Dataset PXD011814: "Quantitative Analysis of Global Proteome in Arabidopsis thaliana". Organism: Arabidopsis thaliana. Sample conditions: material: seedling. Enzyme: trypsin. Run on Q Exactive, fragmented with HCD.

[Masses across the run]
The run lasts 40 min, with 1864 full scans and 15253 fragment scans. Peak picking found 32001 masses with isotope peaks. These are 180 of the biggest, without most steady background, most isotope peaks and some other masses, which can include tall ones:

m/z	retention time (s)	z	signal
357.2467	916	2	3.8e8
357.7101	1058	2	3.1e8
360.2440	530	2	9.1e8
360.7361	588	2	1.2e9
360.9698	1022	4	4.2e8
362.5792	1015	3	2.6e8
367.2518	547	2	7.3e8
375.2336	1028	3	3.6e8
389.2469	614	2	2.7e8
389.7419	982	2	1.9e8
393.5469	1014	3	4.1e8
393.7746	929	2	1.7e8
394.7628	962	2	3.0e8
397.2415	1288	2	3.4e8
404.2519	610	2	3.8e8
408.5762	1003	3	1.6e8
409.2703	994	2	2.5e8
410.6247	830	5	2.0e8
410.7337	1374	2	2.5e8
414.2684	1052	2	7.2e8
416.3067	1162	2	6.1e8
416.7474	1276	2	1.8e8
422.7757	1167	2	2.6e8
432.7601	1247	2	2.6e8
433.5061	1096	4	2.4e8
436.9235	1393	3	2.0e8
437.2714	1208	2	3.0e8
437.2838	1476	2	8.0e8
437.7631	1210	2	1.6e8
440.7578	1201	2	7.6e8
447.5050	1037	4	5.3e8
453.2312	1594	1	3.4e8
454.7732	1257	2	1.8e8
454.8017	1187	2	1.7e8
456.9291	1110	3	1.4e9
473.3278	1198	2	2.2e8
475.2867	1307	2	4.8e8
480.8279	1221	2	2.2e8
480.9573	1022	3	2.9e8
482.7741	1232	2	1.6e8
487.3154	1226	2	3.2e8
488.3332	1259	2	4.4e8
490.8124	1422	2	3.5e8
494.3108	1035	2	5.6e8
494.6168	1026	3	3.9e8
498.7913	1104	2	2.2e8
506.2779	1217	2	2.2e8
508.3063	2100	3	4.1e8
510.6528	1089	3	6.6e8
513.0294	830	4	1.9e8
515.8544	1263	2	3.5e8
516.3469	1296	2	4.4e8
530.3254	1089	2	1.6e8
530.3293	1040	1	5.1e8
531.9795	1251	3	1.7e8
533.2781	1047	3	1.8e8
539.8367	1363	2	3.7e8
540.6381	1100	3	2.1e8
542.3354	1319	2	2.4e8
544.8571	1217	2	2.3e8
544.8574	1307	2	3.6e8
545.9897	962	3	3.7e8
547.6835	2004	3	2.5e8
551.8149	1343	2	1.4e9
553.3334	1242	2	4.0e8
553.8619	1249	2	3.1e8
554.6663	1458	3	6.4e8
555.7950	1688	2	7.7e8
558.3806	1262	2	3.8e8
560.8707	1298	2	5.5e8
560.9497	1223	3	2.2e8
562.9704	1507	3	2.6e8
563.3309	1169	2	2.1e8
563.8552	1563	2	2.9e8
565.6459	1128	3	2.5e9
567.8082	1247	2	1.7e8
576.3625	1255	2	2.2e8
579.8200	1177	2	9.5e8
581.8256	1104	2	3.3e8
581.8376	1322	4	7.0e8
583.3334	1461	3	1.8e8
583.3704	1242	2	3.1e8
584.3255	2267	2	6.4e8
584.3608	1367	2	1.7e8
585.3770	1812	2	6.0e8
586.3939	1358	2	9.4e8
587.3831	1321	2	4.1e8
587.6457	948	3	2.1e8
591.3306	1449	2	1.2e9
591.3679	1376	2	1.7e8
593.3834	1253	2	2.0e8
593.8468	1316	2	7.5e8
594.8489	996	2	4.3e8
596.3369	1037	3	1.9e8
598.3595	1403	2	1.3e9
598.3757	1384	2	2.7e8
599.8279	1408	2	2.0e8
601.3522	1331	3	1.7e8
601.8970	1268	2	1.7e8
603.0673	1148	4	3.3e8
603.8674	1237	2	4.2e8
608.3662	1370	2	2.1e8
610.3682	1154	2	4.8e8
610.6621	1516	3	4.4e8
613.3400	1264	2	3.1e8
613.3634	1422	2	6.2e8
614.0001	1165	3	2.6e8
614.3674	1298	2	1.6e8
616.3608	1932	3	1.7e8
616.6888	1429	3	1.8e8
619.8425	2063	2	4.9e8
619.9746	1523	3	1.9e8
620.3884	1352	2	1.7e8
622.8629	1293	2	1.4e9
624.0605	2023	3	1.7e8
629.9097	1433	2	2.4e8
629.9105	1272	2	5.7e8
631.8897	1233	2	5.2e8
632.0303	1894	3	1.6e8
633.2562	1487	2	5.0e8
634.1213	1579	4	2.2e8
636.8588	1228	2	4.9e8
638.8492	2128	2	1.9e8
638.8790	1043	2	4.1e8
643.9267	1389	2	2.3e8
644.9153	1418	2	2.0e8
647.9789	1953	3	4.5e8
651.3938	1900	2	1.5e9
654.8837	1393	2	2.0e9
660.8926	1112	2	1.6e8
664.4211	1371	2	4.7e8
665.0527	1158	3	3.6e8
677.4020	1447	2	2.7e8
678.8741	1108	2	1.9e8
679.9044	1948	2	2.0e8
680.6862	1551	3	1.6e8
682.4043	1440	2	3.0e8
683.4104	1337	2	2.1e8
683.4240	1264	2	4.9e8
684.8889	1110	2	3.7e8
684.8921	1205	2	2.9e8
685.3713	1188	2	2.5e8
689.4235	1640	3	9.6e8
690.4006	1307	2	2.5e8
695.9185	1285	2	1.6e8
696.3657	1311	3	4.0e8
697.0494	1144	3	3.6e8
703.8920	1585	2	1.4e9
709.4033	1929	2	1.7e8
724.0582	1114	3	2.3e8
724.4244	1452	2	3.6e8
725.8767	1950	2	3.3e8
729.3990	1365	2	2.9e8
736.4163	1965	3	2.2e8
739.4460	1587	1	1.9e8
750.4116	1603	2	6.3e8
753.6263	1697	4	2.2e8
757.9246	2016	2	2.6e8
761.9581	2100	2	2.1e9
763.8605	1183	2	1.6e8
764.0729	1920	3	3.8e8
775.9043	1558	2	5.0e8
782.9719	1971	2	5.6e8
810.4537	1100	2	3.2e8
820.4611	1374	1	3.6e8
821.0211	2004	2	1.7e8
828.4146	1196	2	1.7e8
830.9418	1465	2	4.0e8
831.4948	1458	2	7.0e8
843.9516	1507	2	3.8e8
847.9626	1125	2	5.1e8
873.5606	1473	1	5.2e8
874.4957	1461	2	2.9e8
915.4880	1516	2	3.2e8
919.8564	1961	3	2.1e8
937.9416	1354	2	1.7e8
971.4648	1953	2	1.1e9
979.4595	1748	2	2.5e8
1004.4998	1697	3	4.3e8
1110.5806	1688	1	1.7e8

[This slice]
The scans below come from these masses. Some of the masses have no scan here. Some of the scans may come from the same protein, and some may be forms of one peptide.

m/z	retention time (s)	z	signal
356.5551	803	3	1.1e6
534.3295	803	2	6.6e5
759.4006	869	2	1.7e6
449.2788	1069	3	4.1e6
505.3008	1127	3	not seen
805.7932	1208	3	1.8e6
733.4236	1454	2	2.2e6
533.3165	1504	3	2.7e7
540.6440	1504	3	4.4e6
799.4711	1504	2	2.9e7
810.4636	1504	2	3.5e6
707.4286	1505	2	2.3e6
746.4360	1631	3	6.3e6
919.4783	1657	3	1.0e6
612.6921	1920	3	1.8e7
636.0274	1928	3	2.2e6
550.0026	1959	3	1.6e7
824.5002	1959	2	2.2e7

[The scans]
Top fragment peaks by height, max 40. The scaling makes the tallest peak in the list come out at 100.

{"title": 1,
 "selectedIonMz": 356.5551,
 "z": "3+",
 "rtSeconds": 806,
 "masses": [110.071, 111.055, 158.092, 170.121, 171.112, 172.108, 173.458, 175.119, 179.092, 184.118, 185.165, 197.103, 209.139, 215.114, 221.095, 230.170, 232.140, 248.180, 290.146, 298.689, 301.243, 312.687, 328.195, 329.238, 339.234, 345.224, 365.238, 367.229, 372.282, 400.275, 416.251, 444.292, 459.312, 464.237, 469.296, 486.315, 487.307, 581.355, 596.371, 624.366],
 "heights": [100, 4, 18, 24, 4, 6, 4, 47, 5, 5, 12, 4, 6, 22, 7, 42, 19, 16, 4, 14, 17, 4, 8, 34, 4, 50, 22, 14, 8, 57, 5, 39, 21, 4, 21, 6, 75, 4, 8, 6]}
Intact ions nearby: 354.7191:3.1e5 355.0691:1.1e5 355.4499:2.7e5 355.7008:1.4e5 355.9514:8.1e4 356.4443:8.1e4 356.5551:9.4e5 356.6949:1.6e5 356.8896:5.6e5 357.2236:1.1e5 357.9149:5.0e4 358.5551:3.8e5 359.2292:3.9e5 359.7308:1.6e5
Marked peaks: 110.071 (immonium H); 158.092 (y1-NH3); 171.112 (IG internal); 175.119 (y1); 215.114 (y2-NH3); 230.170 (tag ion); 232.140 (y2); 301.243 (a1); 312.687 (b4++); 328.195 (y3-NH3); 329.238 (b1); 345.224 (y3); 372.282 (a2); 400.275 (b2); 444.292 (y4); 459.312 (a3); 469.296 (b3-H2O); 487.307 (b3); 581.355 (y5); 596.371 (a4); 624.366 (b4)
Call: (tmt)-VASHVIGR, 0.99

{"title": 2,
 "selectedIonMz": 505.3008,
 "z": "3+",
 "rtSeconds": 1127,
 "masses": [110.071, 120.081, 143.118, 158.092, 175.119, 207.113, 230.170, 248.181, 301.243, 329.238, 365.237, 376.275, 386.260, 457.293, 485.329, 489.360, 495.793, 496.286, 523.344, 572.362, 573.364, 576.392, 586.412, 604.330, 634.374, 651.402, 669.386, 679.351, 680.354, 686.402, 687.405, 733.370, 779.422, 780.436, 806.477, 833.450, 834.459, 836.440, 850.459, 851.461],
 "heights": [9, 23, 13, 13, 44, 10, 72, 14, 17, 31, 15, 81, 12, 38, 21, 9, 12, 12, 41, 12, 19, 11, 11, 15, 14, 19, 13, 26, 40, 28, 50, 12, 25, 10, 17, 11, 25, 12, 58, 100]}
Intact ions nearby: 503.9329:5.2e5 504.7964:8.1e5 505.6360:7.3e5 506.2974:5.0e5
Marked peaks: 110.071 (immonium H); 120.081 (immonium F); 230.170 (tag ion); 376.275 (y1); 489.360 (y2); 586.412 (y3)
Call: (tmt)-THAFAGNPLK(tmt), 0.35; else other, 0.65

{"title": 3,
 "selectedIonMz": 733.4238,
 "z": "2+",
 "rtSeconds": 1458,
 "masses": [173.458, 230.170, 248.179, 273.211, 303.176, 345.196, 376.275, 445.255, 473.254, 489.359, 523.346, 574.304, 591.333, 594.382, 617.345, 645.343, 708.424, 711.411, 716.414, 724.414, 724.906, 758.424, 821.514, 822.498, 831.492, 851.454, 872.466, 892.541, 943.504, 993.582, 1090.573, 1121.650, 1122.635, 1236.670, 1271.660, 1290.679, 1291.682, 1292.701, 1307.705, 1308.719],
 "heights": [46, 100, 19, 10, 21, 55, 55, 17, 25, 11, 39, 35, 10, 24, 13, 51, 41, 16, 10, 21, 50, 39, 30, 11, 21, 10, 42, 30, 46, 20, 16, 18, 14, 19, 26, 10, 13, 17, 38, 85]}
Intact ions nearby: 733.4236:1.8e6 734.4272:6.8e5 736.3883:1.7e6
Marked peaks: 230.170 (tag ion); 345.196 (b1); 376.275 (y1); 445.255 (a2); 473.254 (b2); 523.346 (y2); 574.304 (b3); 594.382 (y3); 617.345 (a4); 645.343 (b4); 708.424 (y4); 724.414 (prec-H2O++); 724.906 (prec-NH3++); 758.424 (b5); 821.514 (y5); 872.466 (b6); 892.541 (y6); 943.504 (b7); 993.582 (y7); 1090.573 (b8); 1121.650 (y8)
Call: (tmt)-DQTALNAFK(tmt), 0.99

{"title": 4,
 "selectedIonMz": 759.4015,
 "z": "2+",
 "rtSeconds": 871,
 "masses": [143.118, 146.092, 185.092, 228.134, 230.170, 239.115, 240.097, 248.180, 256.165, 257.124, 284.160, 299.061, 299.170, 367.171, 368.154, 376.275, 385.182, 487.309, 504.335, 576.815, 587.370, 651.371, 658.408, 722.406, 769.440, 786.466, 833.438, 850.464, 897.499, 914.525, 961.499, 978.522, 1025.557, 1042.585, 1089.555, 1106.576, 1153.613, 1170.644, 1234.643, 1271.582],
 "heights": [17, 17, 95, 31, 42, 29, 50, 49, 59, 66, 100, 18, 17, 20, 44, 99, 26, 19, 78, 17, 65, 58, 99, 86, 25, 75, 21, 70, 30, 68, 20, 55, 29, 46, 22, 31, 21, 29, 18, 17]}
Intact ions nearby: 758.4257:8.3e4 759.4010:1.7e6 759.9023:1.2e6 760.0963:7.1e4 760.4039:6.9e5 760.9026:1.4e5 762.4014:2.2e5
Marked peaks: 185.092 (b2); 228.134 (VQ internal); 230.170 (tag ion); 256.165 (a3); 257.124 (QQ internal); 284.160 (b3); 299.170 (AVQ internal); 376.275 (y1); 385.182 (QQQ internal); 487.309 (y2-NH3); 504.335 (y2); 587.370 (y3-CH4SO); 651.371 (y3); 658.408 (y4-CH4SO); 722.406 (y4); 786.466 (y5-CH4SO); 833.438 (y5-NH3); 850.464 (y5); 914.525 (y6-CH4SO); 961.499 (y6-NH3); 978.522 (y6); 1042.585 (y7-CH4SO); 1089.555 (y7-NH3); 1106.576 (y7); 1170.644 (y8-CH4SO); 1234.643 (y8)
Call: (ac)-AAVQQQQAM(ox)QK(tmt), 0.99

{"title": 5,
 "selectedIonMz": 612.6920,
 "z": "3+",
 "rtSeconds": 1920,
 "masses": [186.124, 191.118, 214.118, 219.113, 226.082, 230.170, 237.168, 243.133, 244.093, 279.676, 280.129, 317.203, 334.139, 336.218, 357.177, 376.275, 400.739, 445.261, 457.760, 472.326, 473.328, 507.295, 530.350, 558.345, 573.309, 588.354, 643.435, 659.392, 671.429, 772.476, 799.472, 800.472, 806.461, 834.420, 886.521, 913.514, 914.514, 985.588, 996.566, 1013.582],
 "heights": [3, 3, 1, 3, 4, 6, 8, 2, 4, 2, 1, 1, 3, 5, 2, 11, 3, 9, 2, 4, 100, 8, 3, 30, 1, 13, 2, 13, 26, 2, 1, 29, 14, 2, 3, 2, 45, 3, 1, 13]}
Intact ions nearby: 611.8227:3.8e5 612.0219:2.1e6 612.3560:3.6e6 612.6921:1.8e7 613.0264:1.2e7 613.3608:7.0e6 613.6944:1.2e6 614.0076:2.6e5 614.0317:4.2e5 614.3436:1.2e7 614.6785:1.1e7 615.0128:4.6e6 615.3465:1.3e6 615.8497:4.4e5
Marked peaks: 230.170 (tag ion); 237.168 (y2++); 317.203 (b1); 376.275 (y1); 473.328 (y2); 507.295 (y12+++); 530.350 (y3); 643.435 (y4); 772.476 (y5)
Call: (tmt)-SSFFGPLVELGPK(tmt), 0.60; else other, 0.40

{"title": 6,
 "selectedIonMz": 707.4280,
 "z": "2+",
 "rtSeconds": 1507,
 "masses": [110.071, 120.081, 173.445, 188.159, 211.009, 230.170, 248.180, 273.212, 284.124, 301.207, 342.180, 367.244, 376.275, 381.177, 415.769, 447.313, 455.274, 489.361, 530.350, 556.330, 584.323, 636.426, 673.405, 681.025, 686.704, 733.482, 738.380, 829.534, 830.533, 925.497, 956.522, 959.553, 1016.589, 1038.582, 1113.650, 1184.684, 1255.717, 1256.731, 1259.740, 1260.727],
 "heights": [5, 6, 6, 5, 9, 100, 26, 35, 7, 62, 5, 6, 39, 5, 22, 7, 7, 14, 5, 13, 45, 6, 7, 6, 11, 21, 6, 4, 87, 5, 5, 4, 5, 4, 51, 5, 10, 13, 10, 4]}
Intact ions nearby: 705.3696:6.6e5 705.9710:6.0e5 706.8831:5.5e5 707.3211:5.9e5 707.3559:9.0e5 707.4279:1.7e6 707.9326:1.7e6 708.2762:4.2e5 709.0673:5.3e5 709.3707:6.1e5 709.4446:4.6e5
Marked peaks: 120.081 (immonium F); 230.170 (tag ion); 273.212 (a1); 284.124 (PGE internal); 301.207 (b1); 342.180 (PPF internal); 367.244 (y4++); 376.275 (y1); 381.177 (PGEP internal); 415.769 (y5++); 489.361 (y2); 556.330 (a4); 584.323 (b4); 636.426 (y3); 733.482 (y4); 830.533 (y5); 925.497 (b7); 1016.589 (y7); 1038.582 (b8); 1113.650 (y8)
Call: (tmt)-APGEPPFIK(tmt), 0.99

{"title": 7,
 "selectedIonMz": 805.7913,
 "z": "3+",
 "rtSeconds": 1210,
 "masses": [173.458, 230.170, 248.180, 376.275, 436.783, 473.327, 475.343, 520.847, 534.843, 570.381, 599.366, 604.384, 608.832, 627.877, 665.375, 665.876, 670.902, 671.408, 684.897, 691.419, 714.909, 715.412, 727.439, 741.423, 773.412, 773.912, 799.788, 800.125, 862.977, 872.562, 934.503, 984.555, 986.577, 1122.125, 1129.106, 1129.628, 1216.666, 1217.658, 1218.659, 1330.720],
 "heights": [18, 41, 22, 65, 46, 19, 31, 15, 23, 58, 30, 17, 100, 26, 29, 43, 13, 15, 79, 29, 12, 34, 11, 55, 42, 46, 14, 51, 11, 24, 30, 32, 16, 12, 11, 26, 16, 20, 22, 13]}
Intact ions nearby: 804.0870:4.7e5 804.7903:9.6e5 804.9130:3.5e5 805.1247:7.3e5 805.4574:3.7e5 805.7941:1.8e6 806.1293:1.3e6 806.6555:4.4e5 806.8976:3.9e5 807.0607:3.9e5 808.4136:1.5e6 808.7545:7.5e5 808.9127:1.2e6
Marked peaks: 230.170 (tag ion); 376.275 (y1); 436.783 (b4++); 475.343 (y2); 534.843 (b6++); 599.366 (b7++); 604.384 (y3); 627.877 (b8++); 684.897 (b9++); 691.419 (y4); 799.788 (prec-H2O+++); 800.125 (prec-NH3+++); 862.977 (b12++); 872.562 (b4); 934.503 (y6); 1218.659 (y9)
Call: (tmt)-GK(tmt)VEPVEGNLENSEVK(tmt), 0.99

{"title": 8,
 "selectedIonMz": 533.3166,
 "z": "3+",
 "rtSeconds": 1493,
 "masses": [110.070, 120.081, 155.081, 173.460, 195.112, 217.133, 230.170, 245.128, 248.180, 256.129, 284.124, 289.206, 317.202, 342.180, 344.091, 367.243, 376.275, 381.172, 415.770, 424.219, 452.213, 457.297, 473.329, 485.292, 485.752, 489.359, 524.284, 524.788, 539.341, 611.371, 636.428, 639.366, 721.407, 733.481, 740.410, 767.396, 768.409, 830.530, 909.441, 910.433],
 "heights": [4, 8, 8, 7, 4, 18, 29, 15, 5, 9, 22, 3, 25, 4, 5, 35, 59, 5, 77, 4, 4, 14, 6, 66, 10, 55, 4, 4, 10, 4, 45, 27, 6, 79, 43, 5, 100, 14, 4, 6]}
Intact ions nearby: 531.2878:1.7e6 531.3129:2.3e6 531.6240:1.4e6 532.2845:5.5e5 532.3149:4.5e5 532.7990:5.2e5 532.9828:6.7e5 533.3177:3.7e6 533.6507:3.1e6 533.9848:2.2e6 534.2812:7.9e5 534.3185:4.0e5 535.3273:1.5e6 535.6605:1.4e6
Against scan 6, this peptide measures about 184.09 Da heavier. The two peak together, so the shorter may have broken off the longer in the ion source. The peaks in common include that scan's y1, y2, y3, y4, y4++, y5 and y5++. Moved by the same mass: scan 6's b1 to 485.292 (b3 here), b4 to 768.409 (b6 here).
Marked peaks: 120.081 (immonium F); 155.081 (PG internal); 195.112 (PP internal); 217.133 (PF-CO internal); 230.170 (tag ion); 245.128 (PF internal); 284.124 (PGE internal); 289.206 (a1); 317.202 (b1); 342.180 (PPF internal); 367.243 (y4++); 376.275 (y1); 415.770 (y5++); 452.213 (PAPGE internal); 457.297 (a3); 485.292 (b3); 489.359 (y2); 611.371 (a5); 636.428 (y3); 639.366 (b5); 733.481 (y4); 740.410 (a6); 768.409 (b6); 830.530 (y5)
Call: (tmt)-SPAPGEPPFIK(tmt), 0.99

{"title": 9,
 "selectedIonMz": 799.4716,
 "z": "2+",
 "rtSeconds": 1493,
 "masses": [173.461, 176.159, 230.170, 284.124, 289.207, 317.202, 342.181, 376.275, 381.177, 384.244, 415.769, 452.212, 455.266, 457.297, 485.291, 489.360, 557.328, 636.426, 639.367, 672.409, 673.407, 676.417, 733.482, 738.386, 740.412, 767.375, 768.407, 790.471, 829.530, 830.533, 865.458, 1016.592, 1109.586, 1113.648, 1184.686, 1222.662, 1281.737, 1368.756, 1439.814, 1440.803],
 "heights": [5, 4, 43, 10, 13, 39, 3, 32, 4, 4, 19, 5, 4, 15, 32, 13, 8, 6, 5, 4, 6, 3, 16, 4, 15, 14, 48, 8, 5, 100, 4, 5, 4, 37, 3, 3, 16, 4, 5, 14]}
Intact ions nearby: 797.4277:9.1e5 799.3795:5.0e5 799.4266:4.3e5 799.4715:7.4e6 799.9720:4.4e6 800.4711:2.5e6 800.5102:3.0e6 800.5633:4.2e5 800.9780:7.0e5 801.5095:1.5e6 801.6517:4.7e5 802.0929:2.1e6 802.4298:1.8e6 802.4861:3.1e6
Same neutral mass as scan 8, at another charge and at about the same time. Shared peaks include that scan's b5, b6, y1, y2, y3, y4, y5 and y5++.
Marked peaks: 230.170 (tag ion); 284.124 (PGE internal); 289.207 (a1); 317.202 (b1); 342.181 (PPF internal); 376.275 (y1); 381.177 (PGEP internal); 415.769 (y5++); 452.212 (PAPGE internal); 455.266 (PPFI internal); 457.297 (a3); 485.291 (b3); 489.360 (y2); 557.328 (y8++); 636.426 (y3); 639.367 (b5); 733.482 (y4); 740.412 (a6); 768.407 (b6); 790.471 (prec-H2O++); 830.533 (y5); 865.458 (b7); 1016.592 (y7); 1109.586 (b9); 1113.648 (y8); 1184.686 (y9); 1222.662 (b10); 1281.737 (y10)
Call: (tmt)-SPAPGEPPFIK(tmt), 0.99

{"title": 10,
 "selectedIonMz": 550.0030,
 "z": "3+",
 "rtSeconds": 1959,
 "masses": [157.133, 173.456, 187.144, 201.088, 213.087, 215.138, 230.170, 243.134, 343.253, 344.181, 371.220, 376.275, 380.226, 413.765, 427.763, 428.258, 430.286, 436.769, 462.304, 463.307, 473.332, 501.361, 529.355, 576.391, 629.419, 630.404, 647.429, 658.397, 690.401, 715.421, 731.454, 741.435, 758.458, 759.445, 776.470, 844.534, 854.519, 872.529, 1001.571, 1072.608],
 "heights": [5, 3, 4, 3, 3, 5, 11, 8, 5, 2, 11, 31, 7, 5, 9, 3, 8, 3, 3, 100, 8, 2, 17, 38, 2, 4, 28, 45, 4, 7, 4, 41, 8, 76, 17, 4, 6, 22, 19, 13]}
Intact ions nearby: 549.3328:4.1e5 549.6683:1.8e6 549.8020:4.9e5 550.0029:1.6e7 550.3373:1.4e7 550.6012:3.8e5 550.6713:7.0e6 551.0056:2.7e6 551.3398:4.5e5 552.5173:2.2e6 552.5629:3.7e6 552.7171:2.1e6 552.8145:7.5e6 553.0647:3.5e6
Marked peaks: 187.144 (TL-CO internal); 201.088 (EA internal); 215.138 (TL internal); 230.170 (tag ion); 243.134 (LE internal); 343.253 (b1); 344.181 (ETL internal); 376.275 (y1); 380.226 (y5-NH3++); 430.286 (b2); 436.769 (y6-NH3++); 463.307 (y2); 501.361 (a3); 529.355 (b3); 576.391 (y3); 629.419 (y4-H2O); 630.404 (y4-NH3); 647.429 (y4); 658.397 (b4); 731.454 (a5); 741.435 (b5-H2O); 758.458 (y5-H2O); 759.445 (b5); 776.470 (y5); 844.534 (a6); 854.519 (b6-H2O); 872.529 (b6); 1001.571 (b7); 1072.608 (b8)
Call: (tmt)-LSVETLEALSK(tmt), 0.99

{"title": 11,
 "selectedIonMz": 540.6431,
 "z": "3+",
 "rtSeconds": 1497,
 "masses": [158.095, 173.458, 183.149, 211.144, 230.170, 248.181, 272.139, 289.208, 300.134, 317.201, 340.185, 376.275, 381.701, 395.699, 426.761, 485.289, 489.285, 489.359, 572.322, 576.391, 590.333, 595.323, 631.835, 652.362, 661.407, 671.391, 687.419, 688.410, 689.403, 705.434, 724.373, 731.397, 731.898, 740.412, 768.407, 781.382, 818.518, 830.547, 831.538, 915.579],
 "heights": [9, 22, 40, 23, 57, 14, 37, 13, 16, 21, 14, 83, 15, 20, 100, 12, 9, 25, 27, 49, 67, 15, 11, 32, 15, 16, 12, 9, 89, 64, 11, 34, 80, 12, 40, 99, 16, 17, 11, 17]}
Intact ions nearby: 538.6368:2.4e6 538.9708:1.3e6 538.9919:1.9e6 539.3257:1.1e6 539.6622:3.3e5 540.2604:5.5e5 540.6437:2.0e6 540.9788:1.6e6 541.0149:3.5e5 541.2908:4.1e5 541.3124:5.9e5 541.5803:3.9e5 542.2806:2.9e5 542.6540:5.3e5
Marked peaks: none made
Call: none found

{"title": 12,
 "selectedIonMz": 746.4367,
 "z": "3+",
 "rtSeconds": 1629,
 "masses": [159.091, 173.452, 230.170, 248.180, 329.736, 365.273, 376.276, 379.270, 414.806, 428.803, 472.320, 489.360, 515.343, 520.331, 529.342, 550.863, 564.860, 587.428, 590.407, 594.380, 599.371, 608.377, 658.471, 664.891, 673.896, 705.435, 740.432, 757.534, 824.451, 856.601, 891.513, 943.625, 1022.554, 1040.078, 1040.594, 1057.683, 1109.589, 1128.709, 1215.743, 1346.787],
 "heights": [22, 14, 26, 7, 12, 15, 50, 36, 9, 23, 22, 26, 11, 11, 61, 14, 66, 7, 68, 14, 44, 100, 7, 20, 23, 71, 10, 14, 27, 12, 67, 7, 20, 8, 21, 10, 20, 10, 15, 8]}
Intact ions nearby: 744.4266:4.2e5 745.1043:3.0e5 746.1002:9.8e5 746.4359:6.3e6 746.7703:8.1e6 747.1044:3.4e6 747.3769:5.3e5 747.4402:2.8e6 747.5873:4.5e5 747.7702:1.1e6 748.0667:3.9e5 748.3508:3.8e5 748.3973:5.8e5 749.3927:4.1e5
Marked peaks: 159.091 (immonium W); 230.170 (tag ion); 329.736 (b2++); 376.276 (y1); 379.270 (b3++); 428.803 (b4++); 472.320 (b5++); 489.360 (y2); 520.331 (b6-H2O++); 529.342 (b6++); 564.860 (b7++); 587.428 (b1); 590.407 (y3); 599.371 (b8-H2O++); 608.377 (b8++); 658.471 (b2); 664.891 (b9-H2O++); 673.896 (b9++); 705.435 (y4); 740.432 (prec-H2O+++); 757.534 (b3); 824.451 (b11++); 856.601 (b4); 891.513 (y5); 943.625 (b5); 1022.554 (y6); 1057.683 (b6); 1109.589 (y7); 1128.709 (b7); 1215.743 (b8); 1346.787 (b9)
Call: (tmt)-K(tmt)AVVSNASMWDTLK(tmt), 0.99

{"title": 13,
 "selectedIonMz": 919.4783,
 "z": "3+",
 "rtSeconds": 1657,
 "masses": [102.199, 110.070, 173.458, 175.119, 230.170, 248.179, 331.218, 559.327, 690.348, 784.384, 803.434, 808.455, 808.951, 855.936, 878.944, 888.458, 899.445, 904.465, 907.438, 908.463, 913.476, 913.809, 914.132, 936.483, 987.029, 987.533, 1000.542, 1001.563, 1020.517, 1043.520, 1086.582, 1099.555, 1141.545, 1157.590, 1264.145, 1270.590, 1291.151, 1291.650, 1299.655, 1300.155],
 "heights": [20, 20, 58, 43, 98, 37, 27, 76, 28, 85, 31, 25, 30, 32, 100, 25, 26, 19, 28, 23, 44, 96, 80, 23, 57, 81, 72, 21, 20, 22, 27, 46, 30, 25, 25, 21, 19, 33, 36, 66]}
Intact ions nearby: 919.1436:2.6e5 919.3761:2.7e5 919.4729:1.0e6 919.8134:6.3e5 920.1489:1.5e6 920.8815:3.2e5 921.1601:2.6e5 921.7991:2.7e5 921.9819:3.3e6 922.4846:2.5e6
Marked peaks: 110.070 (immonium H); 175.119 (y1); 230.170 (tag ion); 331.218 (b1); 559.327 (b3); 784.384 (y6); 808.455 (b10++); 808.951 (b10++ isotope); 878.944 (y12++); 913.476 (prec-H2O+++); 913.809 (prec-NH3+++); 987.029 (b13++); 987.533 (b13++ isotope); 1000.542 (b7); 1086.582 (b15++); 1099.555 (y16++); 1141.545 (y9); 1270.590 (y10); 1291.650 (b18++)
Call: (tmt)-TLDINVDK(tmt)EELEDAQWHSR, 0.90

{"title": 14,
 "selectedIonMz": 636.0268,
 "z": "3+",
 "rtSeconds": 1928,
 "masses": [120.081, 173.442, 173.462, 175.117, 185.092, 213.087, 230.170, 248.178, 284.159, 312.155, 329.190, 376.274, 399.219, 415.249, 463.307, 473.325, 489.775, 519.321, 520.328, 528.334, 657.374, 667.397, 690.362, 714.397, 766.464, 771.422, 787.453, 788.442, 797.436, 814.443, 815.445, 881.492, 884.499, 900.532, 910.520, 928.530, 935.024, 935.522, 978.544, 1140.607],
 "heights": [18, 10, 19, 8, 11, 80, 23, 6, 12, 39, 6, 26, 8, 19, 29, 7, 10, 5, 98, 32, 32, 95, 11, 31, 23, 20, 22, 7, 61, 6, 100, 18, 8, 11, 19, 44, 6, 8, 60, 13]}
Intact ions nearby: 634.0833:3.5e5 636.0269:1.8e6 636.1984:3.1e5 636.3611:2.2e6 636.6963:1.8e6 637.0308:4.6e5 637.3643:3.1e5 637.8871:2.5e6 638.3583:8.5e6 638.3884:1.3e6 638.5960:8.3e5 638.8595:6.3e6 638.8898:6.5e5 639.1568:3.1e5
Marked peaks: 120.081 (immonium F); 185.092 (PD-CO internal); 213.087 (PD internal); 230.170 (tag ion); 312.155 (PDV internal); 376.274 (y1); 415.249 (b2); 463.307 (y2); 489.775 (y7++); 520.328 (y3); 528.334 (b3); 657.374 (b4); 667.397 (y4); 714.397 (b5); 766.464 (y5); 787.453 (a6); 797.436 (b6-H2O); 815.445 (b6); 881.492 (y6); 900.532 (a7); 910.520 (b7-H2O); 928.530 (b7); 978.544 (y7); 1140.607 (b9)
Call: (tmt)-NALEGTIPDVFGSK(tmt), 0.99

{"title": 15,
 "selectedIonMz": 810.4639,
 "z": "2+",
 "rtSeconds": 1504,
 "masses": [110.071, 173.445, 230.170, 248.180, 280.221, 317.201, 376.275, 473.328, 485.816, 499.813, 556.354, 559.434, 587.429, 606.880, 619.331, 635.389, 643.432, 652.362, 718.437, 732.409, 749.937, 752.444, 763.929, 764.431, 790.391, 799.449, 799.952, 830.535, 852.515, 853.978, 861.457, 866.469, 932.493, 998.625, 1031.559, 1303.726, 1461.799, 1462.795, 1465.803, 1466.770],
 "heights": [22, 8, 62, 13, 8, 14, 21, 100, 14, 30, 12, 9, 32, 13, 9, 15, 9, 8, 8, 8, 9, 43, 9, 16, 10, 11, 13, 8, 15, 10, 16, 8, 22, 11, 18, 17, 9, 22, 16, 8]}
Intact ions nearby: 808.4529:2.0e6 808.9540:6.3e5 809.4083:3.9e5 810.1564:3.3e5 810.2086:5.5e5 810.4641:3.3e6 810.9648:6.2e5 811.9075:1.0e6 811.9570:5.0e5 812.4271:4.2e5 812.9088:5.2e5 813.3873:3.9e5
Marked peaks: 230.170 (tag ion); 317.201 (b1); 376.275 (y1); 652.362 (y10++); 790.391 (b6); 830.535 (y5); 1303.726 (y10)
Call: (tmt)-SPAPGEPPFIK(tmt) plus a sodium ion in place of a proton (+21.982 Da), site not determined, 0.25; else other, 0.75

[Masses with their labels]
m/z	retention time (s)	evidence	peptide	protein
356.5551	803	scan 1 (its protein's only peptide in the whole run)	(tmt)-VASHVIGR	SWI3B (rests on one peptide)
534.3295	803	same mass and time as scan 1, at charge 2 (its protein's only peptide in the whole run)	(tmt)-VASHVIGR	SWI3B (rests on one peptide)
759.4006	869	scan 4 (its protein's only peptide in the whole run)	(ac)-AAVQQQQAM(ox)QK(tmt)	hypothetical protein (A0A178WKP3) (rests on one peptide)
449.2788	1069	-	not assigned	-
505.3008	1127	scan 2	(tmt)-THAFAGNPLK(tmt) (only a guess)	NUDT19, if the peptide is right
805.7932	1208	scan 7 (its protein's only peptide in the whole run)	(tmt)-GK(tmt)VEPVEGNLENSEVK(tmt)	Uncharacterized protein (A0A5S9XIU0) (rests on one peptide)
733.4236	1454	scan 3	(tmt)-DQTALNAFK(tmt)	DRT100
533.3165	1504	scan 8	(tmt)-SPAPGEPPFIK(tmt)	BCCP1
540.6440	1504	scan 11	not assigned	-
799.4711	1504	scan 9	(tmt)-SPAPGEPPFIK(tmt)	BCCP1
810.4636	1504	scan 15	(tmt)-SPAPGEPPFIK(tmt) plus a sodium ion in place of a proton (+21.982 Da), site not determined (only a guess)	BCCP1, if the peptide is right
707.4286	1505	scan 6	(tmt)-APGEPPFIK(tmt)	BCCP1
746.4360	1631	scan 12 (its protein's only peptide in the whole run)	(tmt)-K(tmt)AVVSNASMWDTLK(tmt)	T8L23.23 (rests on one peptide)
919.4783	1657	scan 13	(tmt)-TLDINVDK(tmt)EELEDAQWHSR	NUDT19
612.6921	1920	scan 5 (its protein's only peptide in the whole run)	(tmt)-SSFFGPLVELGPK(tmt) (uncertain)	Uncharacterized protein F14L2_50 (Q9LXN7), if the peptide is right (rests on one peptide)
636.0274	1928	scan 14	(tmt)-NALEGTIPDVFGSK(tmt)	DRT100
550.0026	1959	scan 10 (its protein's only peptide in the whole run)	(tmt)-LSVETLEALSK(tmt)	GLYK (rests on one peptide)
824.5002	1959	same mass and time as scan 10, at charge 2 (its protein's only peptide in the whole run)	(tmt)-LSVETLEALSK(tmt)	GLYK (rests on one peptide)

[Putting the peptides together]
- Scans 3 and 14: 2 peptides of DNA damage-repair/toleration protein DRT100 (DRT100, Q00874). These scans cover residues 31-39 and 289-302 of its 372 residues.
- Scans 6, 8 and 9: 2 peptides of Biotin carboxyl carrier protein of acetyl-CoA carboxylase 1, chloroplastic (BCCP1, Q42533). These scans cover residues 217-227 of its 280 residues. Scan 15 may belong here too.